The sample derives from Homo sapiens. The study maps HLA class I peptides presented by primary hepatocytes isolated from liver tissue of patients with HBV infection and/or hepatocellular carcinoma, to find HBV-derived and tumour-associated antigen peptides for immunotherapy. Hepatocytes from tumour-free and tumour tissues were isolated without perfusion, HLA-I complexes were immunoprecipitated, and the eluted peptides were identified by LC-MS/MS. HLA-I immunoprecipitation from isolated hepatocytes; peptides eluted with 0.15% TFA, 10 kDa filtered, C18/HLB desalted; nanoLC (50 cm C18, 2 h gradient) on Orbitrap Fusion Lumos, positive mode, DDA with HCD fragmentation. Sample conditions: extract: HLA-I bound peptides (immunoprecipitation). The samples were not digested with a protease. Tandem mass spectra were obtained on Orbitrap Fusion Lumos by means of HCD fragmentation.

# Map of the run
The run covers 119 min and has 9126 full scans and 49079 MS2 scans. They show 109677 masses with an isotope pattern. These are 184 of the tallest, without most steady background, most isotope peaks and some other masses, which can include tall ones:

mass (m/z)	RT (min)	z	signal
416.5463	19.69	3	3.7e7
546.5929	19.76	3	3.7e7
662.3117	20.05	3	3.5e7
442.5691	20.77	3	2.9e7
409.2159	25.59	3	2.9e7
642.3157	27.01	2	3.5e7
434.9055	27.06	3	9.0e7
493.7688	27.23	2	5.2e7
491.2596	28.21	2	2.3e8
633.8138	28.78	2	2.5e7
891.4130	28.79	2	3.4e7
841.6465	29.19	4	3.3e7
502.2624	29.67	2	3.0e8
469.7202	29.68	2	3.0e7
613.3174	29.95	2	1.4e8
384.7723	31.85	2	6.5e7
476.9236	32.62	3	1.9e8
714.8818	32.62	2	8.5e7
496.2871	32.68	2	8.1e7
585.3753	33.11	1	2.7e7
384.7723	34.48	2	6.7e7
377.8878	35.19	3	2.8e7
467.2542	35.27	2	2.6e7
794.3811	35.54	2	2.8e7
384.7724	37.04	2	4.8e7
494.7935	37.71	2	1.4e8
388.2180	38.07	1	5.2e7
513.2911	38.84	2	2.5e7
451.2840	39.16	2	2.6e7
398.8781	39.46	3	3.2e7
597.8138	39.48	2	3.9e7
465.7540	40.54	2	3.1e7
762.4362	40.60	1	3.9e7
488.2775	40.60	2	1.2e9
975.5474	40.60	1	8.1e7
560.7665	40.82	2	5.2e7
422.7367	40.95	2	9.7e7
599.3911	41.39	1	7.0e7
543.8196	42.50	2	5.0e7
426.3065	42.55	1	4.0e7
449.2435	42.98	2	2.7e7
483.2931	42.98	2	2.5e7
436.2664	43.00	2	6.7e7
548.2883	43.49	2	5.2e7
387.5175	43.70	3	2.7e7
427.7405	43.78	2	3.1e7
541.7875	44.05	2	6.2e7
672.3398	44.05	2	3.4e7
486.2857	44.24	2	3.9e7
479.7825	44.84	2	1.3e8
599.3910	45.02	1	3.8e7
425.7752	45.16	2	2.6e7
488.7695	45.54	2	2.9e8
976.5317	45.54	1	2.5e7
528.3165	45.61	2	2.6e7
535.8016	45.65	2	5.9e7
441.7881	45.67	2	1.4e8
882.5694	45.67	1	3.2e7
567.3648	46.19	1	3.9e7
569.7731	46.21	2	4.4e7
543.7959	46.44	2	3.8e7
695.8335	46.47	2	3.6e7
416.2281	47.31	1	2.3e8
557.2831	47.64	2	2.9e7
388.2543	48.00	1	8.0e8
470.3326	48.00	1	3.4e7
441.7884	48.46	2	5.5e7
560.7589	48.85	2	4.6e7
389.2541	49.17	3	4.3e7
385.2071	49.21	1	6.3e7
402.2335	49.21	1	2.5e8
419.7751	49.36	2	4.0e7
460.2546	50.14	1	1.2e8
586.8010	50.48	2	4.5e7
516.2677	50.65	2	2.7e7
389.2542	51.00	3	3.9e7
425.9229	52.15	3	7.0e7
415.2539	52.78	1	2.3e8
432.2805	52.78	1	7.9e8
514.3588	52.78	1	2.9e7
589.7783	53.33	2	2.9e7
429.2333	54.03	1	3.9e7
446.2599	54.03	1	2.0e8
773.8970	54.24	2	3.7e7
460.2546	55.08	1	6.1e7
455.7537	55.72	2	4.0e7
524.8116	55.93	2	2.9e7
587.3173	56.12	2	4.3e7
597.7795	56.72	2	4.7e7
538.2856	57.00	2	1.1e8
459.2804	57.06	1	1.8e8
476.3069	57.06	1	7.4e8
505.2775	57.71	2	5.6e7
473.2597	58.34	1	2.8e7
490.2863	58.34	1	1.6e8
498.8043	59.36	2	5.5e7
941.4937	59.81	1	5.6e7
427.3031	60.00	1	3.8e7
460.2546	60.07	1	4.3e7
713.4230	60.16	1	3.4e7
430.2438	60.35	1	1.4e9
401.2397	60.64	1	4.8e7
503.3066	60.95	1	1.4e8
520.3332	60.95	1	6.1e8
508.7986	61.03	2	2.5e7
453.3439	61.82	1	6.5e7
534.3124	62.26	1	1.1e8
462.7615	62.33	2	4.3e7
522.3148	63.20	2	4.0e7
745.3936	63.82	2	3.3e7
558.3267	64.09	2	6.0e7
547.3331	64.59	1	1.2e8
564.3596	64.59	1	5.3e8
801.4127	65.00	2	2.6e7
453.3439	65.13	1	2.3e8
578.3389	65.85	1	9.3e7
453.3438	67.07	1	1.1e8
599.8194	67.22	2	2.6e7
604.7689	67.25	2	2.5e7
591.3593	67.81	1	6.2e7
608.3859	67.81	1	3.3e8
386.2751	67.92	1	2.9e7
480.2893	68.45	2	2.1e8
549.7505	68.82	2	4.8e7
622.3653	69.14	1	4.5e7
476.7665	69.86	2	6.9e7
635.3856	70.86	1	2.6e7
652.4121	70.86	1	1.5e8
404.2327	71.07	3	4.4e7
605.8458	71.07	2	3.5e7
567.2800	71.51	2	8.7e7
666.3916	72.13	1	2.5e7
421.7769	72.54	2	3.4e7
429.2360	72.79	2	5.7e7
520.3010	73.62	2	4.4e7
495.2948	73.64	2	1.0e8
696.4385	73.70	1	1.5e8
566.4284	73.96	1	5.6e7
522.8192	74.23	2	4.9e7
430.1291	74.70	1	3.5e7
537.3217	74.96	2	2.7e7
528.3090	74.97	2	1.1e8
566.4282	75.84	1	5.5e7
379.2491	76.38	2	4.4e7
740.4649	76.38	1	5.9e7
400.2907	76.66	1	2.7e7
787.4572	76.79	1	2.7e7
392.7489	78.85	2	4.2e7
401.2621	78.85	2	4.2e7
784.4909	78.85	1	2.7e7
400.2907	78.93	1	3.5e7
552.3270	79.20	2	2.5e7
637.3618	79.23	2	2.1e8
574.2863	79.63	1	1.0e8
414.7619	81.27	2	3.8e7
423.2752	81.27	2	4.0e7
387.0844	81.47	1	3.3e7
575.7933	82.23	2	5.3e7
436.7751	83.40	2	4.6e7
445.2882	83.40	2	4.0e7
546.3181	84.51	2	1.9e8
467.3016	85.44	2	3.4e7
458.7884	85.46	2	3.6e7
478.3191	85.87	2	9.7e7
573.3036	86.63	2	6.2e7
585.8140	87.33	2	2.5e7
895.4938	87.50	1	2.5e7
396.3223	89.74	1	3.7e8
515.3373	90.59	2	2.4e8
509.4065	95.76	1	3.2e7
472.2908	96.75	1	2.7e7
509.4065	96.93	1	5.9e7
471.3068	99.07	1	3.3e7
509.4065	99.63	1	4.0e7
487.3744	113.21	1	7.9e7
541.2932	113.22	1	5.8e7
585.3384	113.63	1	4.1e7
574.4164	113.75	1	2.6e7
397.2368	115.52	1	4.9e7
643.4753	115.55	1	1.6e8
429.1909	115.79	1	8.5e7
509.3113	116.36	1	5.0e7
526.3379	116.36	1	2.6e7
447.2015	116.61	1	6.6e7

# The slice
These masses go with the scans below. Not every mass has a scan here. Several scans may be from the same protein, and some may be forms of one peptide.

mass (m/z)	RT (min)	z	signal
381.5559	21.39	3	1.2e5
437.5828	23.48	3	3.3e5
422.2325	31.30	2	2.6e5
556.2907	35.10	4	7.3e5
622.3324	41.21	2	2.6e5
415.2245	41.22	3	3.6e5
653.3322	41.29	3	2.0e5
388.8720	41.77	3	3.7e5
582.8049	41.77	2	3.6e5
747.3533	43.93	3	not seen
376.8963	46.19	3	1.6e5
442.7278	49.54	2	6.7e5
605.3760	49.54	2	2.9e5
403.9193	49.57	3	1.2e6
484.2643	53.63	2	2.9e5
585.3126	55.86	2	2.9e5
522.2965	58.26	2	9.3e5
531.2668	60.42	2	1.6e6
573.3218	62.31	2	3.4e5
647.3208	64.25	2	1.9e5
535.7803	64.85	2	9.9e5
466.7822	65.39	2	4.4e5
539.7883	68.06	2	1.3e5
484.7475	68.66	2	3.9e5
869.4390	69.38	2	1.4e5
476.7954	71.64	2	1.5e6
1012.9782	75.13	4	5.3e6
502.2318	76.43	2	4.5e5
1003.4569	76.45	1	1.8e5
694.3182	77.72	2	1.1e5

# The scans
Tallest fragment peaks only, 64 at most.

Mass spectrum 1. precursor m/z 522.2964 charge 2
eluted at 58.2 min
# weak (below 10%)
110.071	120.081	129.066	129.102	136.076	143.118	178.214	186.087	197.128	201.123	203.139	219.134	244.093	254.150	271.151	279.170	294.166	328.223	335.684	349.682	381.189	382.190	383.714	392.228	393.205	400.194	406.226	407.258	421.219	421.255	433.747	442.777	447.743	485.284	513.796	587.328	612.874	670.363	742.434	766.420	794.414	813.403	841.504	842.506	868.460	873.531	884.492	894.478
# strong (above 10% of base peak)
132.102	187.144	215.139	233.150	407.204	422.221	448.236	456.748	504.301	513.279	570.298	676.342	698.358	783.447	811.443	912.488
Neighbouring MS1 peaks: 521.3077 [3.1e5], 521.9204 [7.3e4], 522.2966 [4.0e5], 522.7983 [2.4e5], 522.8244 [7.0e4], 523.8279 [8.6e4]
Ions assigned:
y1: 132.102
internal-GQ: 186.087
y2-H2O: 215.139
y2: 233.150
b2: 271.151
y3-H2O: 328.223
b6^2: 349.682
b3: 400.194
b7^2: 406.226
b8-H2O^2: 447.743
b8-NH3^2: 448.236
b8^2: 456.748
a4: 485.284
b4: 513.279
b5: 570.298
a6: 670.363
b6: 698.358
a7: 783.447
b7-NH3: 794.414
b7: 811.443
a8: 884.492
b8-H2O: 894.478
b8: 912.488
Sequence: NREIGQITL - almost certain
Source protein: SH3 and cysteine-rich domain-containing protein 3 (STAC3, Q96MF2)

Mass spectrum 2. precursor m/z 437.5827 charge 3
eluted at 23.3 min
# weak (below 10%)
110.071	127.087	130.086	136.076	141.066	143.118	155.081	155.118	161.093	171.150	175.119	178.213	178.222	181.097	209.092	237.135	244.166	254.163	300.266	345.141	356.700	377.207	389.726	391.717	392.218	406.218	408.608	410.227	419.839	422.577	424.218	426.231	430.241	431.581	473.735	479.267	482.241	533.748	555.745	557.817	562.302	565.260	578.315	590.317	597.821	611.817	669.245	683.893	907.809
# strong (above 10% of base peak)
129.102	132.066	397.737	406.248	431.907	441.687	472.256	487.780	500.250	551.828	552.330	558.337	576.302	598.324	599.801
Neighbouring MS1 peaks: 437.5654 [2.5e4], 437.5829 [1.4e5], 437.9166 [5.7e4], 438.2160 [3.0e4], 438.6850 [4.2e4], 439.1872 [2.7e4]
Ions assigned:
imm Y: 136.076
y1: 175.119
a2: 181.097
b2: 209.092
y2-H2O: 254.163
b6^2: 377.207
y7-NH3^2: 397.737
y7^2: 406.248
y4: 430.241
precursor-H2O^3: 431.581
precursor-NH3^3: 431.907
a4: 472.256
y8-NH3^2: 479.267
b4-H2O: 482.241
y8^2: 487.780
b4: 500.250
y9^2: 551.828
y9^2 M+1: 552.330
y5: 558.337
Sequence: [Gln->pyro-Glu]-QPKYPRKSAPR - almost certain
Source protein: Large ribosomal subunit protein uL23 (RPL23A, P62750)

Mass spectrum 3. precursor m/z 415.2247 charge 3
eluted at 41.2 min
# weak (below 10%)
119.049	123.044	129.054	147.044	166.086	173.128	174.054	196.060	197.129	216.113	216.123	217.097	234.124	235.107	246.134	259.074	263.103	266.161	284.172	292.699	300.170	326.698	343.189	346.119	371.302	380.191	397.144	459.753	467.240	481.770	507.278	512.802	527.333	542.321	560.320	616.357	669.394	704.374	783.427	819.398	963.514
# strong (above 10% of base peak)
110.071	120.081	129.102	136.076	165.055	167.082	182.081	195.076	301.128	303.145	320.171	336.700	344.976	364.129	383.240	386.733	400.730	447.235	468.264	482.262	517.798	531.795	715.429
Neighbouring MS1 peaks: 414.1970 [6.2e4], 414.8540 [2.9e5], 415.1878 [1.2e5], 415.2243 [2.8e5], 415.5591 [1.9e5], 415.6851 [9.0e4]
Ions assigned:
imm Y: 136.076
y1: 182.081
b2-NH3: 303.145
b2: 320.171
b5^2: 336.700
b6^2: 400.730
b7^2: 482.262
b8^2: 531.795
b6-NH3: 783.427
b7: 963.514
Sequence: YRPVRQYVY - highly likely
Source protein: Constitutive coactivator of PPAR-gamma-like protein 1 (FAM120A, Q9NZB2)
Likely interfering peptide: EM[Oxidation]FDGSLYHK [z=3] - y2 284.172, y3 447.235, y4 560.320, y6 704.374, y7 819.398

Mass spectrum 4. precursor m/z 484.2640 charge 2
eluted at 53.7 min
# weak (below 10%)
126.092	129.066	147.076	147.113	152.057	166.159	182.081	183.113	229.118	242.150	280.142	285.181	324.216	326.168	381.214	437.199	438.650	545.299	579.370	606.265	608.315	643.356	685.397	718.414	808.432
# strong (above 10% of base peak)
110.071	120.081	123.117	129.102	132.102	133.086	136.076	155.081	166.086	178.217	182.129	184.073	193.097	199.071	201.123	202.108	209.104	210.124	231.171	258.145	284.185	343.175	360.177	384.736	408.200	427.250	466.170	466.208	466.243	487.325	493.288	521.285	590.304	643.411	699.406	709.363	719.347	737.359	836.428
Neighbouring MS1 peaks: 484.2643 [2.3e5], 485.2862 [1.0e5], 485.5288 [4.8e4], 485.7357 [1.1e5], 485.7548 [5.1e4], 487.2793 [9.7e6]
Ions assigned:
imm H: 110.071
y1: 132.102
b2: 209.104
y2: 231.171
b3: 280.142
b7-H2O^2: 360.177
b4: 408.200
a5: 493.288
b5: 521.285
b6-H2O: 590.304
b6: 608.315
a7: 709.363
b7-H2O: 719.347
b7: 737.359
a8: 808.432
b8: 836.428
Sequence: AHAQLSEVL - almost certain
Source protein: V-type proton ATPase 116 kDa subunit a 1 (ATP6V0A1, Q93050) (or a close relative)

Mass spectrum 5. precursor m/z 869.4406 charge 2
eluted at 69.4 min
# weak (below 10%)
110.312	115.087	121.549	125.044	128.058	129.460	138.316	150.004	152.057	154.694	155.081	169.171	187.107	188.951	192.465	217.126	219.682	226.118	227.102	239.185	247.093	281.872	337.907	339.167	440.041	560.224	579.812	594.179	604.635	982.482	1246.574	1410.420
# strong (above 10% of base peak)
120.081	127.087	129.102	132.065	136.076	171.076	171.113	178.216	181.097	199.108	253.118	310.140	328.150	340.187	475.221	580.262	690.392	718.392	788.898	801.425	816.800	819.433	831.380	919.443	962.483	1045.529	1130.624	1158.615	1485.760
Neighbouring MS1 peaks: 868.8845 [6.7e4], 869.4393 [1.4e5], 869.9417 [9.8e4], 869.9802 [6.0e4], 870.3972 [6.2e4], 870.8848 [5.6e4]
Ions assigned:
imm F: 120.081
imm Y: 136.076
internal-TP-CO: 171.113
internal-TP-H2O: 181.097
internal-TP: 199.108
internal-PE: 227.102
y2: 253.118
internal-TPE-H2O: 310.140
internal-TPE: 328.150
internal-PEL: 340.187
internal-PTEF: 475.221
b10^2: 579.812
y5: 580.262
a6: 690.392
b6: 718.392
b7-H2O: 801.425
b7: 819.433
y8: 919.443
b9: 1045.529
a10: 1130.624
b10: 1158.615
b13: 1485.760
Sequence: PRYTTVTPELPTEFS - highly likely
Source protein: Transmembrane protein 135 (TMEM135, Q86UB9)

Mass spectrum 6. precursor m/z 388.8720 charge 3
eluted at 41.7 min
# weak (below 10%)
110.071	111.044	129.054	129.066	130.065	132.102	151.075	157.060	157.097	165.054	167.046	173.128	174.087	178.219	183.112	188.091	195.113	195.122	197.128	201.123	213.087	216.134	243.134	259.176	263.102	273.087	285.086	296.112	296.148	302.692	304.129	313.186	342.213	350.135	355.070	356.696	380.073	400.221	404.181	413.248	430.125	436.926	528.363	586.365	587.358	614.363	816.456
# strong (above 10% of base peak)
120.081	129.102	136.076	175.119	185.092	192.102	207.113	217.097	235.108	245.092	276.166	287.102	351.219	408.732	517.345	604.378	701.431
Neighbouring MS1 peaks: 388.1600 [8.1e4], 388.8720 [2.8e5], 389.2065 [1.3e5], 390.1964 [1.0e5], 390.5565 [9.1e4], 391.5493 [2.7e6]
Ions assigned:
imm F: 120.081
internal-PS-CO: 157.097
a2: 174.087
y1: 175.119
internal-PS: 185.092
internal-SF-CO: 207.113
internal-DP: 213.087
internal-SK: 216.134
internal-SF-H2O: 217.097
internal-SF: 235.108
y4^2: 259.176
internal-FD: 263.102
y2: 276.166
y5^2: 302.692
internal-PSK: 313.186
y6-H2O^2: 342.213
internal-SFD: 350.135
y6^2: 351.219
y7-NH3^2: 400.221
y7^2: 408.732
y4: 517.345
y5-H2O: 586.365
y5: 604.378
y6: 701.431
y7: 816.456
Sequence: NSFDPSKITR - almost certain
Source protein: Centromere protein R (ITGB3BP, Q13352)

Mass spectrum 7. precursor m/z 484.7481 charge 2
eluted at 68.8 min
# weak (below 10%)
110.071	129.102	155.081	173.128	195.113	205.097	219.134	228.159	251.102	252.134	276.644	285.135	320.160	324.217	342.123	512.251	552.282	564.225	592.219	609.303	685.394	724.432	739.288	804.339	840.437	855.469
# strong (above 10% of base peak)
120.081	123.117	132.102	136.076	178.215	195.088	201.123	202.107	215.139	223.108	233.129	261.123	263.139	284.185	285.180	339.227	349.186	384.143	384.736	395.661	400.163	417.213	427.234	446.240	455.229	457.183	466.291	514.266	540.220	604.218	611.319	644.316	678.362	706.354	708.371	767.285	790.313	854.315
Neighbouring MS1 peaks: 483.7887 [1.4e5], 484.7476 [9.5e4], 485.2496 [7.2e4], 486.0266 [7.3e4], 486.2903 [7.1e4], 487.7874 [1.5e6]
Ions assigned:
imm F: 120.081
imm Y: 136.076
a2: 233.129
internal-PPG: 252.134
b2: 261.123
y2: 263.139
y3: 320.160
internal-PPPG: 349.186
y4: 417.213
a4: 427.234
internal-PPPPG: 446.240
b4: 455.229
y5: 514.266
b5: 552.282
y6: 611.319
a7: 678.362
b7: 706.354
y7: 708.371
Sequence: PYPPPPGPF - almost certain
Source protein: Latent-transforming growth factor beta-binding protein 4 (LTBP4, Q8N2S1)

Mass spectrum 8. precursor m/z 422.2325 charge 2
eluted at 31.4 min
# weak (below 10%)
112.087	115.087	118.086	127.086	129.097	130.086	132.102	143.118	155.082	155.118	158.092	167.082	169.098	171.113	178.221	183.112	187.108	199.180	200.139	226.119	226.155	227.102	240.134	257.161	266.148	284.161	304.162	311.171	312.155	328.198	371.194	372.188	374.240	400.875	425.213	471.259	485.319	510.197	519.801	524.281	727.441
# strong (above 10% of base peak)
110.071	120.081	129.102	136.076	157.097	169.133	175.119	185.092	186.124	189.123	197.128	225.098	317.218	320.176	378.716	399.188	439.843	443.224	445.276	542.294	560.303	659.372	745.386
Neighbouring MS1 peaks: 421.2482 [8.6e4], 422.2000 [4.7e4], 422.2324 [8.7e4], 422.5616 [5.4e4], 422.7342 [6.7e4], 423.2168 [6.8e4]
Ions assigned:
y1: 118.086
a2: 157.097
b2-H2O: 167.082
y2-H2O: 171.113
b2: 185.092
y2: 189.123
internal-AGK: 257.161
b3-H2O: 266.148
b3: 284.161
internal-PVD: 312.155
y3: 317.218
internal-AGKA: 328.198
a4: 371.194
internal-DAGK: 372.188
y4: 374.240
y8^2: 378.716
b4: 399.188
y5: 445.276
y6-H2O: 542.294
y6: 560.303
y7: 659.372
Sequence: SPVDAGKAV - almost certain
Source protein: Carboxymethylenebutenolidase homolog (CMBL, Q96DG6)

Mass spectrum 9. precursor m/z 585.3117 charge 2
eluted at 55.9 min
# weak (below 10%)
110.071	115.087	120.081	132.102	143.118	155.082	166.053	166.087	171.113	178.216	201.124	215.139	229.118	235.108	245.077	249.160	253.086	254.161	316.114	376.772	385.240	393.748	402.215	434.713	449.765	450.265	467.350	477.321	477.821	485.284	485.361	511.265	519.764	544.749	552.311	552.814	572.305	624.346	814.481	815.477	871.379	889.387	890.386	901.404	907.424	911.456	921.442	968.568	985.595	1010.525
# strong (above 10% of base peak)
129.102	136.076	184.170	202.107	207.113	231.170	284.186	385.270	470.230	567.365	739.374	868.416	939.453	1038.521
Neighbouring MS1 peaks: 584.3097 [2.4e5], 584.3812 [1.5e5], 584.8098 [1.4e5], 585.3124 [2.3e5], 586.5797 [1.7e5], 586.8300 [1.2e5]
Ions assigned:
y1: 132.102
internal-AV-CO: 143.118
internal-AV: 171.113
internal-LD-CO: 201.124
internal-LD: 229.118
y2: 231.170
internal-DE: 245.077
b2: 254.161
internal-DEA: 316.114
b7^2: 434.713
b8^2: 470.230
b4: 511.265
b9^2: 519.764
b5: 624.346
b6: 739.374
b7: 868.416
a8: 911.456
b8-H2O: 921.442
b8: 939.453
a9: 1010.525
b9: 1038.521
Sequence: RPQELDEAVL - almost certain
Source protein: Spastin (SPAST, Q9UBP0)

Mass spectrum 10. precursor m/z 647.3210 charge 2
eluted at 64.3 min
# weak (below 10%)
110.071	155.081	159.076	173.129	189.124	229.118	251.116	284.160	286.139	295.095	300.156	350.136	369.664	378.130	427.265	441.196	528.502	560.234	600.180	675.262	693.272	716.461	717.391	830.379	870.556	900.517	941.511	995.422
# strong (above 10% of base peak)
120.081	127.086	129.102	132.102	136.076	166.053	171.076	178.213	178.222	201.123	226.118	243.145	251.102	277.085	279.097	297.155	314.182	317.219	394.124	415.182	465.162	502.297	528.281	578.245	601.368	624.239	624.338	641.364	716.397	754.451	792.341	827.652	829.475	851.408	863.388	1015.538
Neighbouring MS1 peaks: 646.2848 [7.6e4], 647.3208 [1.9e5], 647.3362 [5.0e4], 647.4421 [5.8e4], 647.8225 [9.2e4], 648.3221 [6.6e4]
Ions assigned:
imm Y: 136.076
y2: 189.124
internal-LD-CO: 201.123
internal-LD: 229.118
internal-NK: 243.145
a2: 251.102
b2: 279.097
internal-DVA: 286.139
internal-DAL: 300.156
internal-ANK: 314.182
y3: 317.219
internal-YDA: 350.136
b3: 394.124
internal-DALD: 415.182
internal-ANKI: 427.265
b4: 465.162
y5: 502.297
b5-H2O: 560.234
b5: 578.245
y6: 601.368
b6-H2O: 675.262
b6: 693.272
y7: 716.397
b7: 792.341
y8: 829.475
b8: 863.388
y9: 900.517
y10: 1015.538
Sequence: DYDALDVANKIG - almost certain
Source protein: Large ribosomal subunit protein uL23 (RPL23A, P62750)

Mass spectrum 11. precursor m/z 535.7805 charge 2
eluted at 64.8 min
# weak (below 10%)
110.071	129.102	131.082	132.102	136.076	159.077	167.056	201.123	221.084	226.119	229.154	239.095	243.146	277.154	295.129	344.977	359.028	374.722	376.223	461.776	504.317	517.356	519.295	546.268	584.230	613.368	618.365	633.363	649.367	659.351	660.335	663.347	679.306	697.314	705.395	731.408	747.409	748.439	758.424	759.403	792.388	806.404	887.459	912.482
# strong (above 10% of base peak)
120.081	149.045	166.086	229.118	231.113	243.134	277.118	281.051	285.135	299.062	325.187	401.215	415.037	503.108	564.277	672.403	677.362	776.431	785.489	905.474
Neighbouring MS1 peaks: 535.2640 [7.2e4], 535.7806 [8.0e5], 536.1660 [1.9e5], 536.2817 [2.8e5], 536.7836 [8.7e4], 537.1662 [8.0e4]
Ions assigned:
imm F: 120.081
a2: 131.082
imm Y: 136.076
b2: 159.077
y1: 166.086
internal-VE-CO: 201.123
internal-VE: 229.118
internal-NK: 243.146
y2-H2O: 277.118
internal-YL: 277.154
y2: 295.129
internal-YLV: 376.223
b4: 401.215
internal-KYLV: 504.317
internal-NKYL: 519.295
b5-H2O: 546.268
b5: 564.277
a6: 649.367
b6-H2O: 659.351
b6-NH3: 660.335
b6: 677.362
a7: 748.439
b7-H2O: 758.424
b7-NH3: 759.403
b7: 776.431
b8-H2O: 887.459
b8: 905.474
y7: 912.482
Sequence: ASNKYLVEF - almost certain
Source protein: Proteasomal ubiquitin receptor ADRM1 (ADRM1, Q16186)

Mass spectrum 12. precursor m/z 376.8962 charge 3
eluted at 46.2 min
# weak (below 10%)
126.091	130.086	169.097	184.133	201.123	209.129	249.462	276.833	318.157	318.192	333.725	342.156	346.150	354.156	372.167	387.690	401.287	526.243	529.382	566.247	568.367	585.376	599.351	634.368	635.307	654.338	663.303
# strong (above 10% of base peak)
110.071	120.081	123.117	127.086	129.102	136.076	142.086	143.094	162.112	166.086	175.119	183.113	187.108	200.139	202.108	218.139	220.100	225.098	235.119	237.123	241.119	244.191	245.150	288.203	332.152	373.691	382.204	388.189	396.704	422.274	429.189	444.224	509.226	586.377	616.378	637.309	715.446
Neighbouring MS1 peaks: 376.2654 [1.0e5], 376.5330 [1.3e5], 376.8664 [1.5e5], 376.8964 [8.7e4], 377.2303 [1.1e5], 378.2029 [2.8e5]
Ions assigned:
y1: 175.119
a2: 187.108
y2: 288.203
y3: 401.287
y7^2: 422.274
y5-NH3: 599.351
y5: 616.378
y6: 715.446
Sequence: DVAKVNTLIR - almost certain
Source protein: Large ribosomal subunit protein uL23 (RPL23A, P62750)

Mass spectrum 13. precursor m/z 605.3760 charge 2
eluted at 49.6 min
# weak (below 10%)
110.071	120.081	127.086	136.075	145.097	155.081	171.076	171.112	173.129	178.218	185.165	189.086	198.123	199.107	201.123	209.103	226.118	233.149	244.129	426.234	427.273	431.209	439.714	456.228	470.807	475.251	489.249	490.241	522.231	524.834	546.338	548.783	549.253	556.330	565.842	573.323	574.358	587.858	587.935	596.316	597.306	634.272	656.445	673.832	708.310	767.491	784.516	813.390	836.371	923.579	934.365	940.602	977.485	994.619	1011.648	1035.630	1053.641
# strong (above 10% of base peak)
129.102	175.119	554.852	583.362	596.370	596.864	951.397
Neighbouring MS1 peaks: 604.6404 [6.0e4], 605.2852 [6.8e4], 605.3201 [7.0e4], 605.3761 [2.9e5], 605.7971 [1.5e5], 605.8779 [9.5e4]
Ions assigned:
a2: 171.112
y1: 175.119
b2: 199.107
internal-PAG: 226.118
b5: 426.234
y3-NH3: 427.273
y8^2: 470.807
y10-NH3^2: 546.338
y10^2: 554.852
precursor-H2O^2: 596.370
precursor-NH3^2: 596.864
y6-NH3: 767.491
y6: 784.516
y8-NH3: 923.579
y8: 940.602
y9-NH3: 994.619
y9: 1011.648
b10: 1035.630
Sequence: TPAGVQVILRR - almost certain
Source protein: Large ribosomal subunit protein bL34m (MRPL34, Q9BQ48)

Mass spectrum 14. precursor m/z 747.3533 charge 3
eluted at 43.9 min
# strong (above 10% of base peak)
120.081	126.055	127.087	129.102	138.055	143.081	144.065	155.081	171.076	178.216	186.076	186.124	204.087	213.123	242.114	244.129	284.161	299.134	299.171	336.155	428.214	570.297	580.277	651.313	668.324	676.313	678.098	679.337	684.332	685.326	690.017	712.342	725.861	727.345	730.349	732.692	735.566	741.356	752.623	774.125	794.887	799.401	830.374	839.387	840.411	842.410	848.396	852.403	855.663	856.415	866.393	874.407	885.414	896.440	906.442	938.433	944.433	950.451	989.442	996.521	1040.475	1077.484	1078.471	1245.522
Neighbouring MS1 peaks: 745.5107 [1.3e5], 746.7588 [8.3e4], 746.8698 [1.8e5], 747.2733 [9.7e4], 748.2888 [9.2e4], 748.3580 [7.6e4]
Ions assigned: -
Sequence: none found

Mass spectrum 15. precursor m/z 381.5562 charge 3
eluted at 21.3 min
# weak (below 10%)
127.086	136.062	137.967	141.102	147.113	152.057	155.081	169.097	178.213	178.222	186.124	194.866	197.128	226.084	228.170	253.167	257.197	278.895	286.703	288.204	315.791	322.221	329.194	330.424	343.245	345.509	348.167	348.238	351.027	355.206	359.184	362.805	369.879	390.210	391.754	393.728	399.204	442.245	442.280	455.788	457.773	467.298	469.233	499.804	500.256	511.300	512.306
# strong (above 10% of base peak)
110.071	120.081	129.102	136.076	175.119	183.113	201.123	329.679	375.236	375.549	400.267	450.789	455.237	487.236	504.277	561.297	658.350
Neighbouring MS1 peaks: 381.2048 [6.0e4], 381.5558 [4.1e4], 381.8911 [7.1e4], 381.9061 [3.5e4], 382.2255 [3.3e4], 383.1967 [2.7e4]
Ions assigned:
y1: 175.119
a2: 201.123
y2: 288.204
y6^2: 329.679
y3: 375.236
precursor-H2O^3: 375.549
y7^2: 393.728
y8^2: 457.773
b4-H2O: 467.298
y4: 504.277
y5: 561.297
y6: 658.350
Sequence: EVKKPGESLR - almost certain
Source protein: Immunoglobulin heavy variable 5-10-1 (IGHV5-10-1, A0A0J9YXX1)

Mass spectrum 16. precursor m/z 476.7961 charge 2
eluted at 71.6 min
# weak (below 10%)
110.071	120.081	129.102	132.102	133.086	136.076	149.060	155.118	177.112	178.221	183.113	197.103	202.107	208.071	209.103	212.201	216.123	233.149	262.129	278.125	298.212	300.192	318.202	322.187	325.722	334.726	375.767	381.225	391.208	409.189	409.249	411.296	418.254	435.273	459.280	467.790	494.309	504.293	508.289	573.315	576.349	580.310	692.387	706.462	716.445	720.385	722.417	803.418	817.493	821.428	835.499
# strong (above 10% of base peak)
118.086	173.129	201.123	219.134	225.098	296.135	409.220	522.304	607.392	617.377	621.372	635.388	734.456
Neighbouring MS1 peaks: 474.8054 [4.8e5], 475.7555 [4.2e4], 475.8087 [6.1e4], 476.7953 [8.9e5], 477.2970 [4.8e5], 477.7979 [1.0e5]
Ions assigned:
imm H: 110.071
y1: 118.086
a2: 197.103
y2-H2O: 201.123
internal-HA: 209.103
y2: 219.134
b2: 225.098
b3-H2O: 278.125
b3: 296.135
internal-ALL: 298.212
y3-H2O: 300.192
y3: 318.202
internal-HAL: 322.187
a4: 381.225
b4-H2O: 391.208
b4: 409.220
b8-H2O^2: 409.249
internal-ALLI: 411.296
b8^2: 418.254
internal-HALL: 435.273
precursor-H2O^2: 467.790
a5: 494.309
b5-H2O: 504.293
b5: 522.304
a6: 607.392
b6-H2O: 617.377
b6: 635.388
a7: 706.462
b7-H2O: 716.445
b7: 734.456
b8-H2O: 817.493
b8: 835.499
Sequence: SHALLIVTV - almost certain
Source protein: Kinesin-like protein KIFC3 (KIFC3, Q9BVG8)

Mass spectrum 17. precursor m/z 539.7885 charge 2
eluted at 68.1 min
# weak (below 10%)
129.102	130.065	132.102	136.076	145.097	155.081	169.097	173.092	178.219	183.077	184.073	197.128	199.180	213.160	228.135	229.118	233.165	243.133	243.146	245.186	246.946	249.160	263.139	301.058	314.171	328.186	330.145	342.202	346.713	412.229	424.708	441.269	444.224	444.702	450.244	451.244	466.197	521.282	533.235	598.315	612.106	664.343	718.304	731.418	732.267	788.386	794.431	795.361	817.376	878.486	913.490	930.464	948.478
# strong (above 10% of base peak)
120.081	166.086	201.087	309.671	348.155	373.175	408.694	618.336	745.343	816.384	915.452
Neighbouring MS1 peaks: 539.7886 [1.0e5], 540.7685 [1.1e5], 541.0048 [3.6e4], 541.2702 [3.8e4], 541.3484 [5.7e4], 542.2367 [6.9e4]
Ions assigned:
imm F: 120.081
internal-PA: 169.097
a2: 173.092
b2-H2O: 183.077
b2: 201.087
y5^2: 309.671
b3-H2O: 330.145
b3: 348.155
internal-PAFQ: 444.224
y3: 450.244
y4: 521.282
y5: 618.336
y6: 731.418
y7: 878.486
Sequence: EAFLPAFQR - almost certain
Source protein: Vacuolar protein sorting-associated protein 37D (VPS37D, Q86XT2)

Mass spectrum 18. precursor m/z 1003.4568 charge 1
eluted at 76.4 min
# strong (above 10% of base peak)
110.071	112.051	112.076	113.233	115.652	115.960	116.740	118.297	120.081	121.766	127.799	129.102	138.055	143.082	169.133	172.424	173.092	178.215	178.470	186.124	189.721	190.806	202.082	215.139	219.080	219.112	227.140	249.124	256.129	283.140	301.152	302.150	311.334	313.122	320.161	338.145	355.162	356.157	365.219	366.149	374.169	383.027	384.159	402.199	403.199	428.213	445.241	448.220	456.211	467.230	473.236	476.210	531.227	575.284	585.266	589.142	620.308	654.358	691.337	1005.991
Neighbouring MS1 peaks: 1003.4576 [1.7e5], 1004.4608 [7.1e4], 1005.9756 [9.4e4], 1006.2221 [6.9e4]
Ions assigned:
imm F: 120.081
b2: 173.092
y2-CH4SO: 249.124
internal-SNV-H2O: 283.140
internal-SNV: 301.152
y2: 313.122
y3-CH4SO: 320.161
b4-H2O: 356.157
y3-H2O: 366.149
b4: 374.169
y3: 384.159
internal-TSNV: 402.199
a5: 445.241
internal-SNVF: 448.220
b5-NH3: 456.211
y4-CH4SO: 467.230
b5: 473.236
y4: 531.227
b6: 620.308
b7: 691.337
Sequence: ATSNVFAM[Oxidation]F - almost certain
Source protein: Myosin regulatory light chain 12A (MYL12A, P19105) (or a close relative)

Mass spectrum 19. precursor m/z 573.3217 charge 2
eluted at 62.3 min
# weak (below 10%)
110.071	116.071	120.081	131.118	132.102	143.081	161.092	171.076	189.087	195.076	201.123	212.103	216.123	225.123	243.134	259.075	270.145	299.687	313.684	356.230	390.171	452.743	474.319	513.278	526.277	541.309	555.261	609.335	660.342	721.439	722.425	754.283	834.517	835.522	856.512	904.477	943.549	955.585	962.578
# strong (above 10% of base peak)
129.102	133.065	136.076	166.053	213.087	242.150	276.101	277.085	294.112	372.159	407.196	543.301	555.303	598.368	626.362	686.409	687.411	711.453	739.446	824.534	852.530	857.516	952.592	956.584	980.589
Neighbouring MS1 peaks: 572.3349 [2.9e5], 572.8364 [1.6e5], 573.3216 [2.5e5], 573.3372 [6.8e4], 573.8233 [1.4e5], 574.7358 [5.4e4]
Ions assigned:
y1: 166.053
internal-LQ: 242.150
y2-H2O: 276.101
y2-NH3: 277.085
y2: 294.112
b5^2: 313.684
y3-NH3: 390.171
y3: 407.196
b4: 513.278
a5: 598.368
b5-NH3: 609.335
b5: 626.362
a6: 711.453
b6-H2O: 721.439
b6-NH3: 722.425
b6: 739.446
a7: 824.534
b7-H2O: 834.517
b7: 852.530
a8: 952.592
b8-H2O: 962.578
b8: 980.589
Sequence: ERINLILQM[Oxidation] - almost certain
Source protein: Bifunctional UDP-N-acetylglucosamine 2-epimerase/N-acetylmannosamine kinase (GNE, Q9Y223)

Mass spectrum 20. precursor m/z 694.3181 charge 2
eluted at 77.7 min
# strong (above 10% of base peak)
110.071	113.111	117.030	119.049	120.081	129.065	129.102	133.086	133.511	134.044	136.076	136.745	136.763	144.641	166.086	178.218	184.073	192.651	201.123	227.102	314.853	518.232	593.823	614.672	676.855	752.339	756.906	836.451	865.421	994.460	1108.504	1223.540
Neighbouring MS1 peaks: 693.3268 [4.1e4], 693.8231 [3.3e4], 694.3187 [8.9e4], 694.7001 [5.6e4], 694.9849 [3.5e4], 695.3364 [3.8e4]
Ions assigned:
imm F: 120.081
imm Y: 136.076
y1: 166.086
internal-SL: 201.123
b4: 518.232
b6: 752.339
b7: 865.421
b8: 994.460
b9: 1108.504
Sequence: [Gln->pyro-Glu]-QYSRFSLENNF - almost certain
Source protein: Signal transducer and activator of transcription 1-alpha/beta (STAT1, P42224)

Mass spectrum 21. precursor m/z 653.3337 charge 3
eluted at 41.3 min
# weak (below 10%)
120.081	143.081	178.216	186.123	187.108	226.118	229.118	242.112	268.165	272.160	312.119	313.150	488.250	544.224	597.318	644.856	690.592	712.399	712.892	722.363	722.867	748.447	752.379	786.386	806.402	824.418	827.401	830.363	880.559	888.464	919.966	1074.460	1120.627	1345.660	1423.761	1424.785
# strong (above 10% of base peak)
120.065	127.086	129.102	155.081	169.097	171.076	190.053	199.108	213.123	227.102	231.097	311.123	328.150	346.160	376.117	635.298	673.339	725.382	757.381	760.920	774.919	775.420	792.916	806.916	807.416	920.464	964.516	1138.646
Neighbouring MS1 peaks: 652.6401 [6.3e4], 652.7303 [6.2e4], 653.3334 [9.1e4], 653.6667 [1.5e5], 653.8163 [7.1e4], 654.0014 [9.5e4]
Ions assigned:
y1: 120.065
b1: 190.053
y2-H2O: 231.097
internal-VPA: 268.165
b3-CH4SO: 312.119
y3-H2O: 328.150
y3: 346.160
b3: 376.117
b11^2: 673.339
b13^2: 757.381
b14^2: 806.916
b14^2 M+1: 807.416
b16^2: 919.966
b16^2 M+1: 920.464
b11: 1345.660
Sequence: [Acetyl]-M[Oxidation]EGVEEKKKEVPAVPET - highly likely
Source protein: Large ribosomal subunit protein uL30 (RPL7, P18124)

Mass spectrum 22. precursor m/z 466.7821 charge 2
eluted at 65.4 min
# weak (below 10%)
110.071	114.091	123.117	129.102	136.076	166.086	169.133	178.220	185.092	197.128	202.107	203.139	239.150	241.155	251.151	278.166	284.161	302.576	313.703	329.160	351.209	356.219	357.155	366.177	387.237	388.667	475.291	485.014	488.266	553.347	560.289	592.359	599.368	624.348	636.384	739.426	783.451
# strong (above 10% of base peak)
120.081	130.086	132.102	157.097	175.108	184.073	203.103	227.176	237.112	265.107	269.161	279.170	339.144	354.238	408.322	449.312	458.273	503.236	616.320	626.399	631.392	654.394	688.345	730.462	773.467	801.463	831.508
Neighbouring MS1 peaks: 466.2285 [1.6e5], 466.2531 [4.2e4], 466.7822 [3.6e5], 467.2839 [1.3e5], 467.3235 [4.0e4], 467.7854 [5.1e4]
Ions assigned:
y1-H2O: 114.091
imm F: 120.081
y1: 132.102
internal-PV-CO: 169.133
a2: 175.108
b2-H2O: 185.092
internal-PV: 197.128
b2: 203.103
b5-H2O^2: 269.161
b5^2: 278.166
y2: 279.170
b3-H2O: 284.161
b4: 458.273
y4: 475.291
a6: 626.399
y5: 631.392
b6-H2O: 636.384
b6: 654.394
y6: 730.462
a7: 773.467
b7-H2O: 783.451
b7: 801.463
y7: 831.508
Sequence: TTVRPVFL - almost certain
Source protein: Exportin-6 (XPO6, Q96QU8)

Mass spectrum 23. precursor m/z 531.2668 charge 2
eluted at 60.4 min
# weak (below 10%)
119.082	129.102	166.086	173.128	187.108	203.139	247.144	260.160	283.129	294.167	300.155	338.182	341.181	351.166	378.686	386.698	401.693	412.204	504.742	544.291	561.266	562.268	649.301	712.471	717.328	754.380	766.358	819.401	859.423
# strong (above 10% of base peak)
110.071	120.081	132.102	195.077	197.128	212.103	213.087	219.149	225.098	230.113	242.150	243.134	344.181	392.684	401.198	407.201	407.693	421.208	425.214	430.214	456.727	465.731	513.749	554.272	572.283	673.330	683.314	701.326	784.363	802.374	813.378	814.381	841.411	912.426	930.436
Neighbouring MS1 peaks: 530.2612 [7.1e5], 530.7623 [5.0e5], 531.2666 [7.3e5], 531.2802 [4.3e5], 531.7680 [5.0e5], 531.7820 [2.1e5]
Ions assigned:
imm H: 110.071
imm F: 120.081
y1: 132.102
internal-TQ-H2O: 212.103
b2: 225.098
internal-TQ: 230.113
y2-H2O: 242.150
y2-NH3: 243.134
y2: 260.160
b3: 338.182
y3-NH3: 344.181
b6^2: 351.166
b7-H2O^2: 392.684
b7^2: 401.693
b4-H2O: 407.201
b4: 425.214
a5: 544.291
b5-H2O: 554.272
b5: 572.283
a6: 673.330
b6-H2O: 683.314
b6: 701.326
b7-H2O: 784.363
b7: 802.374
b8-H2O: 912.426
b8: 930.436
Sequence: HSLSFETQL - almost certain
Source protein: Signal transducer and activator of transcription 1-alpha/beta (STAT1, P42224)

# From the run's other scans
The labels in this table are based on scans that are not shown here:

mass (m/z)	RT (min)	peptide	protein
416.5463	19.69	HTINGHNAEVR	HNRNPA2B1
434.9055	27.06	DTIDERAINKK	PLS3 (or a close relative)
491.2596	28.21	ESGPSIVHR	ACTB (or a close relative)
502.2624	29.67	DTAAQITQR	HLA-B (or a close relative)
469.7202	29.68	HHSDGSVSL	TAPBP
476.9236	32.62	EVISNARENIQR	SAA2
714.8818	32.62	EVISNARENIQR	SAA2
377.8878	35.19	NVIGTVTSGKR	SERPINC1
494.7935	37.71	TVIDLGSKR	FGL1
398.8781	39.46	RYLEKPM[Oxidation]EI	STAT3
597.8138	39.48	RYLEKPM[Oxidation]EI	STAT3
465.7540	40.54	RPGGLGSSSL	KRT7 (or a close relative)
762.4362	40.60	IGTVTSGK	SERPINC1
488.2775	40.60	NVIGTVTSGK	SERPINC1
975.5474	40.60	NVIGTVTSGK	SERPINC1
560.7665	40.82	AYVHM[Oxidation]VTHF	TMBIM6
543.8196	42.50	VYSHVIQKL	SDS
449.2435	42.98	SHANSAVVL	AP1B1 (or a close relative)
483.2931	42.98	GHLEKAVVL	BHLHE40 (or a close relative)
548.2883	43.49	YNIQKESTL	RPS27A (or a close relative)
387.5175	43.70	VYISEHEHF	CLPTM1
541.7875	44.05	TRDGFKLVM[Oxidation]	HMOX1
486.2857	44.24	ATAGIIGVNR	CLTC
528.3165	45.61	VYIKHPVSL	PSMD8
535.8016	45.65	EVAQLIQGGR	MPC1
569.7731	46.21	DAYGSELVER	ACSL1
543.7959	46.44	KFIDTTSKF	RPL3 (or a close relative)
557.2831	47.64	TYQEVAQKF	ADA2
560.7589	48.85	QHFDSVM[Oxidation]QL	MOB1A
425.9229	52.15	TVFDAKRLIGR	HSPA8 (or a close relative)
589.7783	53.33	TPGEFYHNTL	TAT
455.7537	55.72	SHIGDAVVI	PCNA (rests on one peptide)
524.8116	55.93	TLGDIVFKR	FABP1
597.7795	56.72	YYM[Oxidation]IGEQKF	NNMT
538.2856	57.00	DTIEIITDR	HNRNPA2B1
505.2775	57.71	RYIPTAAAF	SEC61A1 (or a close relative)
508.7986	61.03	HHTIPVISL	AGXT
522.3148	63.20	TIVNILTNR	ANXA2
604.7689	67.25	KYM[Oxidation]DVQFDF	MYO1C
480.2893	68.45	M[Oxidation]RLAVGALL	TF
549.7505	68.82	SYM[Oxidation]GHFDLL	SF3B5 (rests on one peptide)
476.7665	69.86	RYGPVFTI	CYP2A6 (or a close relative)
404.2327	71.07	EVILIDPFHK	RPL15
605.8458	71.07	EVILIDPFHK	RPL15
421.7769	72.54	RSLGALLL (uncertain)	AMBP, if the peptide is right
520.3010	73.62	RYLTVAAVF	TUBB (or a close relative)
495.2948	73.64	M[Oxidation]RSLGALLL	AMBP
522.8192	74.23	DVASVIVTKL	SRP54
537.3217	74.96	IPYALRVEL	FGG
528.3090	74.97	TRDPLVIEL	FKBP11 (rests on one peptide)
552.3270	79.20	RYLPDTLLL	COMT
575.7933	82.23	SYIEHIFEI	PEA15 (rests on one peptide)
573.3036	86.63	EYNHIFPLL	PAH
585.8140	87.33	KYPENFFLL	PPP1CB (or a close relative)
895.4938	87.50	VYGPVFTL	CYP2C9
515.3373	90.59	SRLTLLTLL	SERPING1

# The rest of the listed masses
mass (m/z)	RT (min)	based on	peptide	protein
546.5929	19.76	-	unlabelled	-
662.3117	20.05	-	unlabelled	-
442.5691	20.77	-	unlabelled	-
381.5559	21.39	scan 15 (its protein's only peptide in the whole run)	EVKKPGESLR	IGHV5-10-1 (rests on one peptide)
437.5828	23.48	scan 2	[Gln->pyro-Glu]-QPKYPRKSAPR	RPL23A
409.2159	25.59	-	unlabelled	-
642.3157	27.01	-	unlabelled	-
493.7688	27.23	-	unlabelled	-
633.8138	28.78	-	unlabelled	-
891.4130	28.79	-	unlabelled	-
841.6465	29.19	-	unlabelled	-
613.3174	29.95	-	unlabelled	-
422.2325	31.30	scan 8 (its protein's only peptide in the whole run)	SPVDAGKAV	CMBL (rests on one peptide)
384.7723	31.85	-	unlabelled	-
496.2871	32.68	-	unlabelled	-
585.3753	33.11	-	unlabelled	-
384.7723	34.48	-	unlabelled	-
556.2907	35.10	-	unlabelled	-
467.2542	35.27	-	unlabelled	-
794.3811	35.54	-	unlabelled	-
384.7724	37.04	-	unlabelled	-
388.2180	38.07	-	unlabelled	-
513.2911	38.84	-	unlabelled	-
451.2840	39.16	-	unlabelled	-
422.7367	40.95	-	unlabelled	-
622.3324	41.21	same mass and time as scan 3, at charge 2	YRPVRQYVY	FAM120A
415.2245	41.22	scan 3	YRPVRQYVY	FAM120A
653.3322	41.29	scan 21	[Acetyl]-M[Oxidation]EGVEEKKKEVPAVPET	RPL7
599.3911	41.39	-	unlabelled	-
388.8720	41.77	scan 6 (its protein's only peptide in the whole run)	NSFDPSKITR	ITGB3BP (rests on one peptide)
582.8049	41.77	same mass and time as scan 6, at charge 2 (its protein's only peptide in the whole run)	NSFDPSKITR	ITGB3BP (rests on one peptide)
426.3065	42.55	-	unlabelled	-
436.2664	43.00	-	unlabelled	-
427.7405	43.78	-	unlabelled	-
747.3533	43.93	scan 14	unlabelled	-
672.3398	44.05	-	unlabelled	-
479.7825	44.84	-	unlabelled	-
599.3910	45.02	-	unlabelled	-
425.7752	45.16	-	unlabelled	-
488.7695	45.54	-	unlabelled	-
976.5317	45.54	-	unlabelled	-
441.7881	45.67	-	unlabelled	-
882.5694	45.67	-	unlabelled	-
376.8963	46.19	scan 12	DVAKVNTLIR	RPL23A
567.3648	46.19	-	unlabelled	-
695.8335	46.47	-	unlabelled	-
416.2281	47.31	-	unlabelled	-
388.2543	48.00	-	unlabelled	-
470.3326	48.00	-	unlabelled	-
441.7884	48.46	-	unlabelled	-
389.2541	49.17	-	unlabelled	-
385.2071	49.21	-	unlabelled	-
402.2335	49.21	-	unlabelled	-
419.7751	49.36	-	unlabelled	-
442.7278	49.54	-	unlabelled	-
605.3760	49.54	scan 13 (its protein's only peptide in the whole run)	TPAGVQVILRR	MRPL34 (rests on one peptide)
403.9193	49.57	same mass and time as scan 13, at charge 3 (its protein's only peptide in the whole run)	TPAGVQVILRR	MRPL34 (rests on one peptide)
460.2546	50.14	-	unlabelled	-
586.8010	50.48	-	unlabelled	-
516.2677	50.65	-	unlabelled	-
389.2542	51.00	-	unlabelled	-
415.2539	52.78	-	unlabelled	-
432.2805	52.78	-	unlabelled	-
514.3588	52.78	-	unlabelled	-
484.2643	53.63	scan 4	AHAQLSEVL	ATP6V0A1 (or a close relative)
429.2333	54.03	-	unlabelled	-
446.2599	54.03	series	likely a PEG-type polymer or detergent, in a series with steps of C2H4O	-
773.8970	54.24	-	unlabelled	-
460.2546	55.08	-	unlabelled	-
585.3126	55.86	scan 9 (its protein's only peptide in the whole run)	RPQELDEAVL	SPAST (rests on one peptide)
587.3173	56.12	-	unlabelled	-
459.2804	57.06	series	likely a PEG-type polymer or detergent, in a series with steps of C2H4O	-
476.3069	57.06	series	likely a PEG-type polymer or detergent, in a series with steps of C2H4O	-
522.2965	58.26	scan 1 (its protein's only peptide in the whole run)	NREIGQITL	STAC3 (rests on one peptide)
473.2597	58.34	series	likely a PEG-type polymer or detergent, in a series with steps of C2H4O	-
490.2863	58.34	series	likely a PEG-type polymer or detergent, in a series with steps of C2H4O	-
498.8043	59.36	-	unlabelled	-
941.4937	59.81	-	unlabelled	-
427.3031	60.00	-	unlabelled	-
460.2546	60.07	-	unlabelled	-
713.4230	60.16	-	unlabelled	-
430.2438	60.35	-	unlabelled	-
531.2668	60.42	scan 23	HSLSFETQL	STAT1
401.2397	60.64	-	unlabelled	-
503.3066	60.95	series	likely a PEG-type polymer or detergent, in a series with steps of C2H4O	-
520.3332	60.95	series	likely a PEG-type polymer or detergent, in a series with steps of C2H4O	-
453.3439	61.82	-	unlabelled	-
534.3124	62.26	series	likely a PEG-type polymer or detergent, in a series with steps of C2H4O	-
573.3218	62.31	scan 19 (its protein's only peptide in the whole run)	ERINLILQM[Oxidation]	GNE (rests on one peptide)
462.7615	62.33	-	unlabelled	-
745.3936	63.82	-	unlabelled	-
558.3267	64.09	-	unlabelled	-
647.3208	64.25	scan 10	DYDALDVANKIG	RPL23A
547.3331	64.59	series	likely a PEG-type polymer or detergent, in a series with steps of C2H4O	-
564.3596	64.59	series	likely a PEG-type polymer or detergent, in a series with steps of C2H4O	-
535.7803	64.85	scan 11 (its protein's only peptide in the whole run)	ASNKYLVEF	ADRM1 (rests on one peptide)
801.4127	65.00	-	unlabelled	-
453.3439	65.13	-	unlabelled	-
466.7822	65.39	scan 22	TTVRPVFL	XPO6
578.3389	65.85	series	likely a PEG-type polymer or detergent, in a series with steps of C2H4O	-
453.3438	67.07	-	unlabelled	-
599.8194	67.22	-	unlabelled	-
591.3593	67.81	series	likely a PEG-type polymer or detergent, in a series with steps of C2H4O	-
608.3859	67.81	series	likely a PEG-type polymer or detergent, in a series with steps of C2H4O	-
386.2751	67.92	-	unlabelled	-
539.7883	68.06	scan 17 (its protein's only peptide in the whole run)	EAFLPAFQR	VPS37D (rests on one peptide)
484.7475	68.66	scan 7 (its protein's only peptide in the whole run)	PYPPPPGPF	LTBP4 (rests on one peptide)
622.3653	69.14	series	likely a PEG-type polymer or detergent, in a series with steps of C2H4O	-
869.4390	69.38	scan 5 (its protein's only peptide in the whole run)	PRYTTVTPELPTEFS	TMEM135 (rests on one peptide)
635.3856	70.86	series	likely a PEG-type polymer or detergent, in a series with steps of C2H4O	-
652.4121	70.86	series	likely a PEG-type polymer or detergent, in a series with steps of C2H4O	-
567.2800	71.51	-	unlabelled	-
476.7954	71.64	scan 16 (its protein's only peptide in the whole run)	SHALLIVTV	KIFC3 (rests on one peptide)
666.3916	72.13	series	likely a PEG-type polymer or detergent, in a series with steps of C2H4O	-
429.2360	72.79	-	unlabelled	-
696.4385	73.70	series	likely a PEG-type polymer or detergent, in a series with steps of C2H4O	-
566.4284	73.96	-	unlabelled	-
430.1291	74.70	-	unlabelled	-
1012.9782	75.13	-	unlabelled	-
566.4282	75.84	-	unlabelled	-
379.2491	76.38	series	likely a PEG-type polymer or detergent, in a series with steps of C2H4O	-
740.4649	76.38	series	likely a PEG-type polymer or detergent, in a series with steps of C2H4O	-
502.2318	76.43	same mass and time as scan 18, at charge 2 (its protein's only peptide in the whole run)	ATSNVFAM[Oxidation]F	MYL12A (or a close relative) (rests on one peptide)
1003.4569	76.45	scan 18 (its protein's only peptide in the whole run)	ATSNVFAM[Oxidation]F	MYL12A (or a close relative) (rests on one peptide)
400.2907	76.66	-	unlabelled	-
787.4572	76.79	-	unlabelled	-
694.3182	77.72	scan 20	[Gln->pyro-Glu]-QYSRFSLENNF	STAT1
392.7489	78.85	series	likely a PEG-type polymer or detergent, in a series with steps of C2H4O	-
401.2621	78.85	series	likely a PEG-type polymer or detergent, in a series with steps of C2H4O	-
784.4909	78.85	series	likely a PEG-type polymer or detergent, in a series with steps of C2H4O	-
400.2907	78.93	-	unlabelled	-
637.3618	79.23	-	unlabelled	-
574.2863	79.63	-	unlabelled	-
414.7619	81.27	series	likely a PEG-type polymer or detergent, in a series with steps of C2H4O	-
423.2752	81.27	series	likely a PEG-type polymer or detergent, in a series with steps of C2H4O	-
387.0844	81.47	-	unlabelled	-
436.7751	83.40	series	likely a PEG-type polymer or detergent, in a series with steps of C2H4O	-
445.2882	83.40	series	likely a PEG-type polymer or detergent, in a series with steps of C2H4O	-
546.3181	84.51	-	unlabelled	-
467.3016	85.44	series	likely a PEG-type polymer or detergent, in a series with steps of C2H4O	-
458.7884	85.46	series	likely a PEG-type polymer or detergent, in a series with steps of C2H4O	-
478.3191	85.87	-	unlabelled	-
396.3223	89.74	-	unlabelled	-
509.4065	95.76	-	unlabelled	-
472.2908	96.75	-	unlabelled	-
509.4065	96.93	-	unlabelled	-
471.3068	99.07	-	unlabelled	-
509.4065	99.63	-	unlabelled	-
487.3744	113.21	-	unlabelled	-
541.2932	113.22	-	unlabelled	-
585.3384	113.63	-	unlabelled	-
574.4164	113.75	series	likely a PEG-type polymer or detergent, in a series with steps of C2H4O	-
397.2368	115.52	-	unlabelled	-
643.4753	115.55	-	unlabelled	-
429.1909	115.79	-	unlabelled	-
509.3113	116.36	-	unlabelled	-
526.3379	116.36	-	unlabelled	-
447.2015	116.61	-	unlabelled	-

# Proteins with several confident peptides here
- Scans 2, 10 and 12: 3 peptides of Large ribosomal subunit protein uL23 (RPL23A, P62750). These scans cover residues 57-67, 120-129 and 143-154 of its 156 residues.
- Scans 20 and 23: 2 peptides of Signal transducer and activator of transcription 1-alpha/beta (STAT1, P42224). These scans cover residues 67-77 and 431-439 of its 750 residues.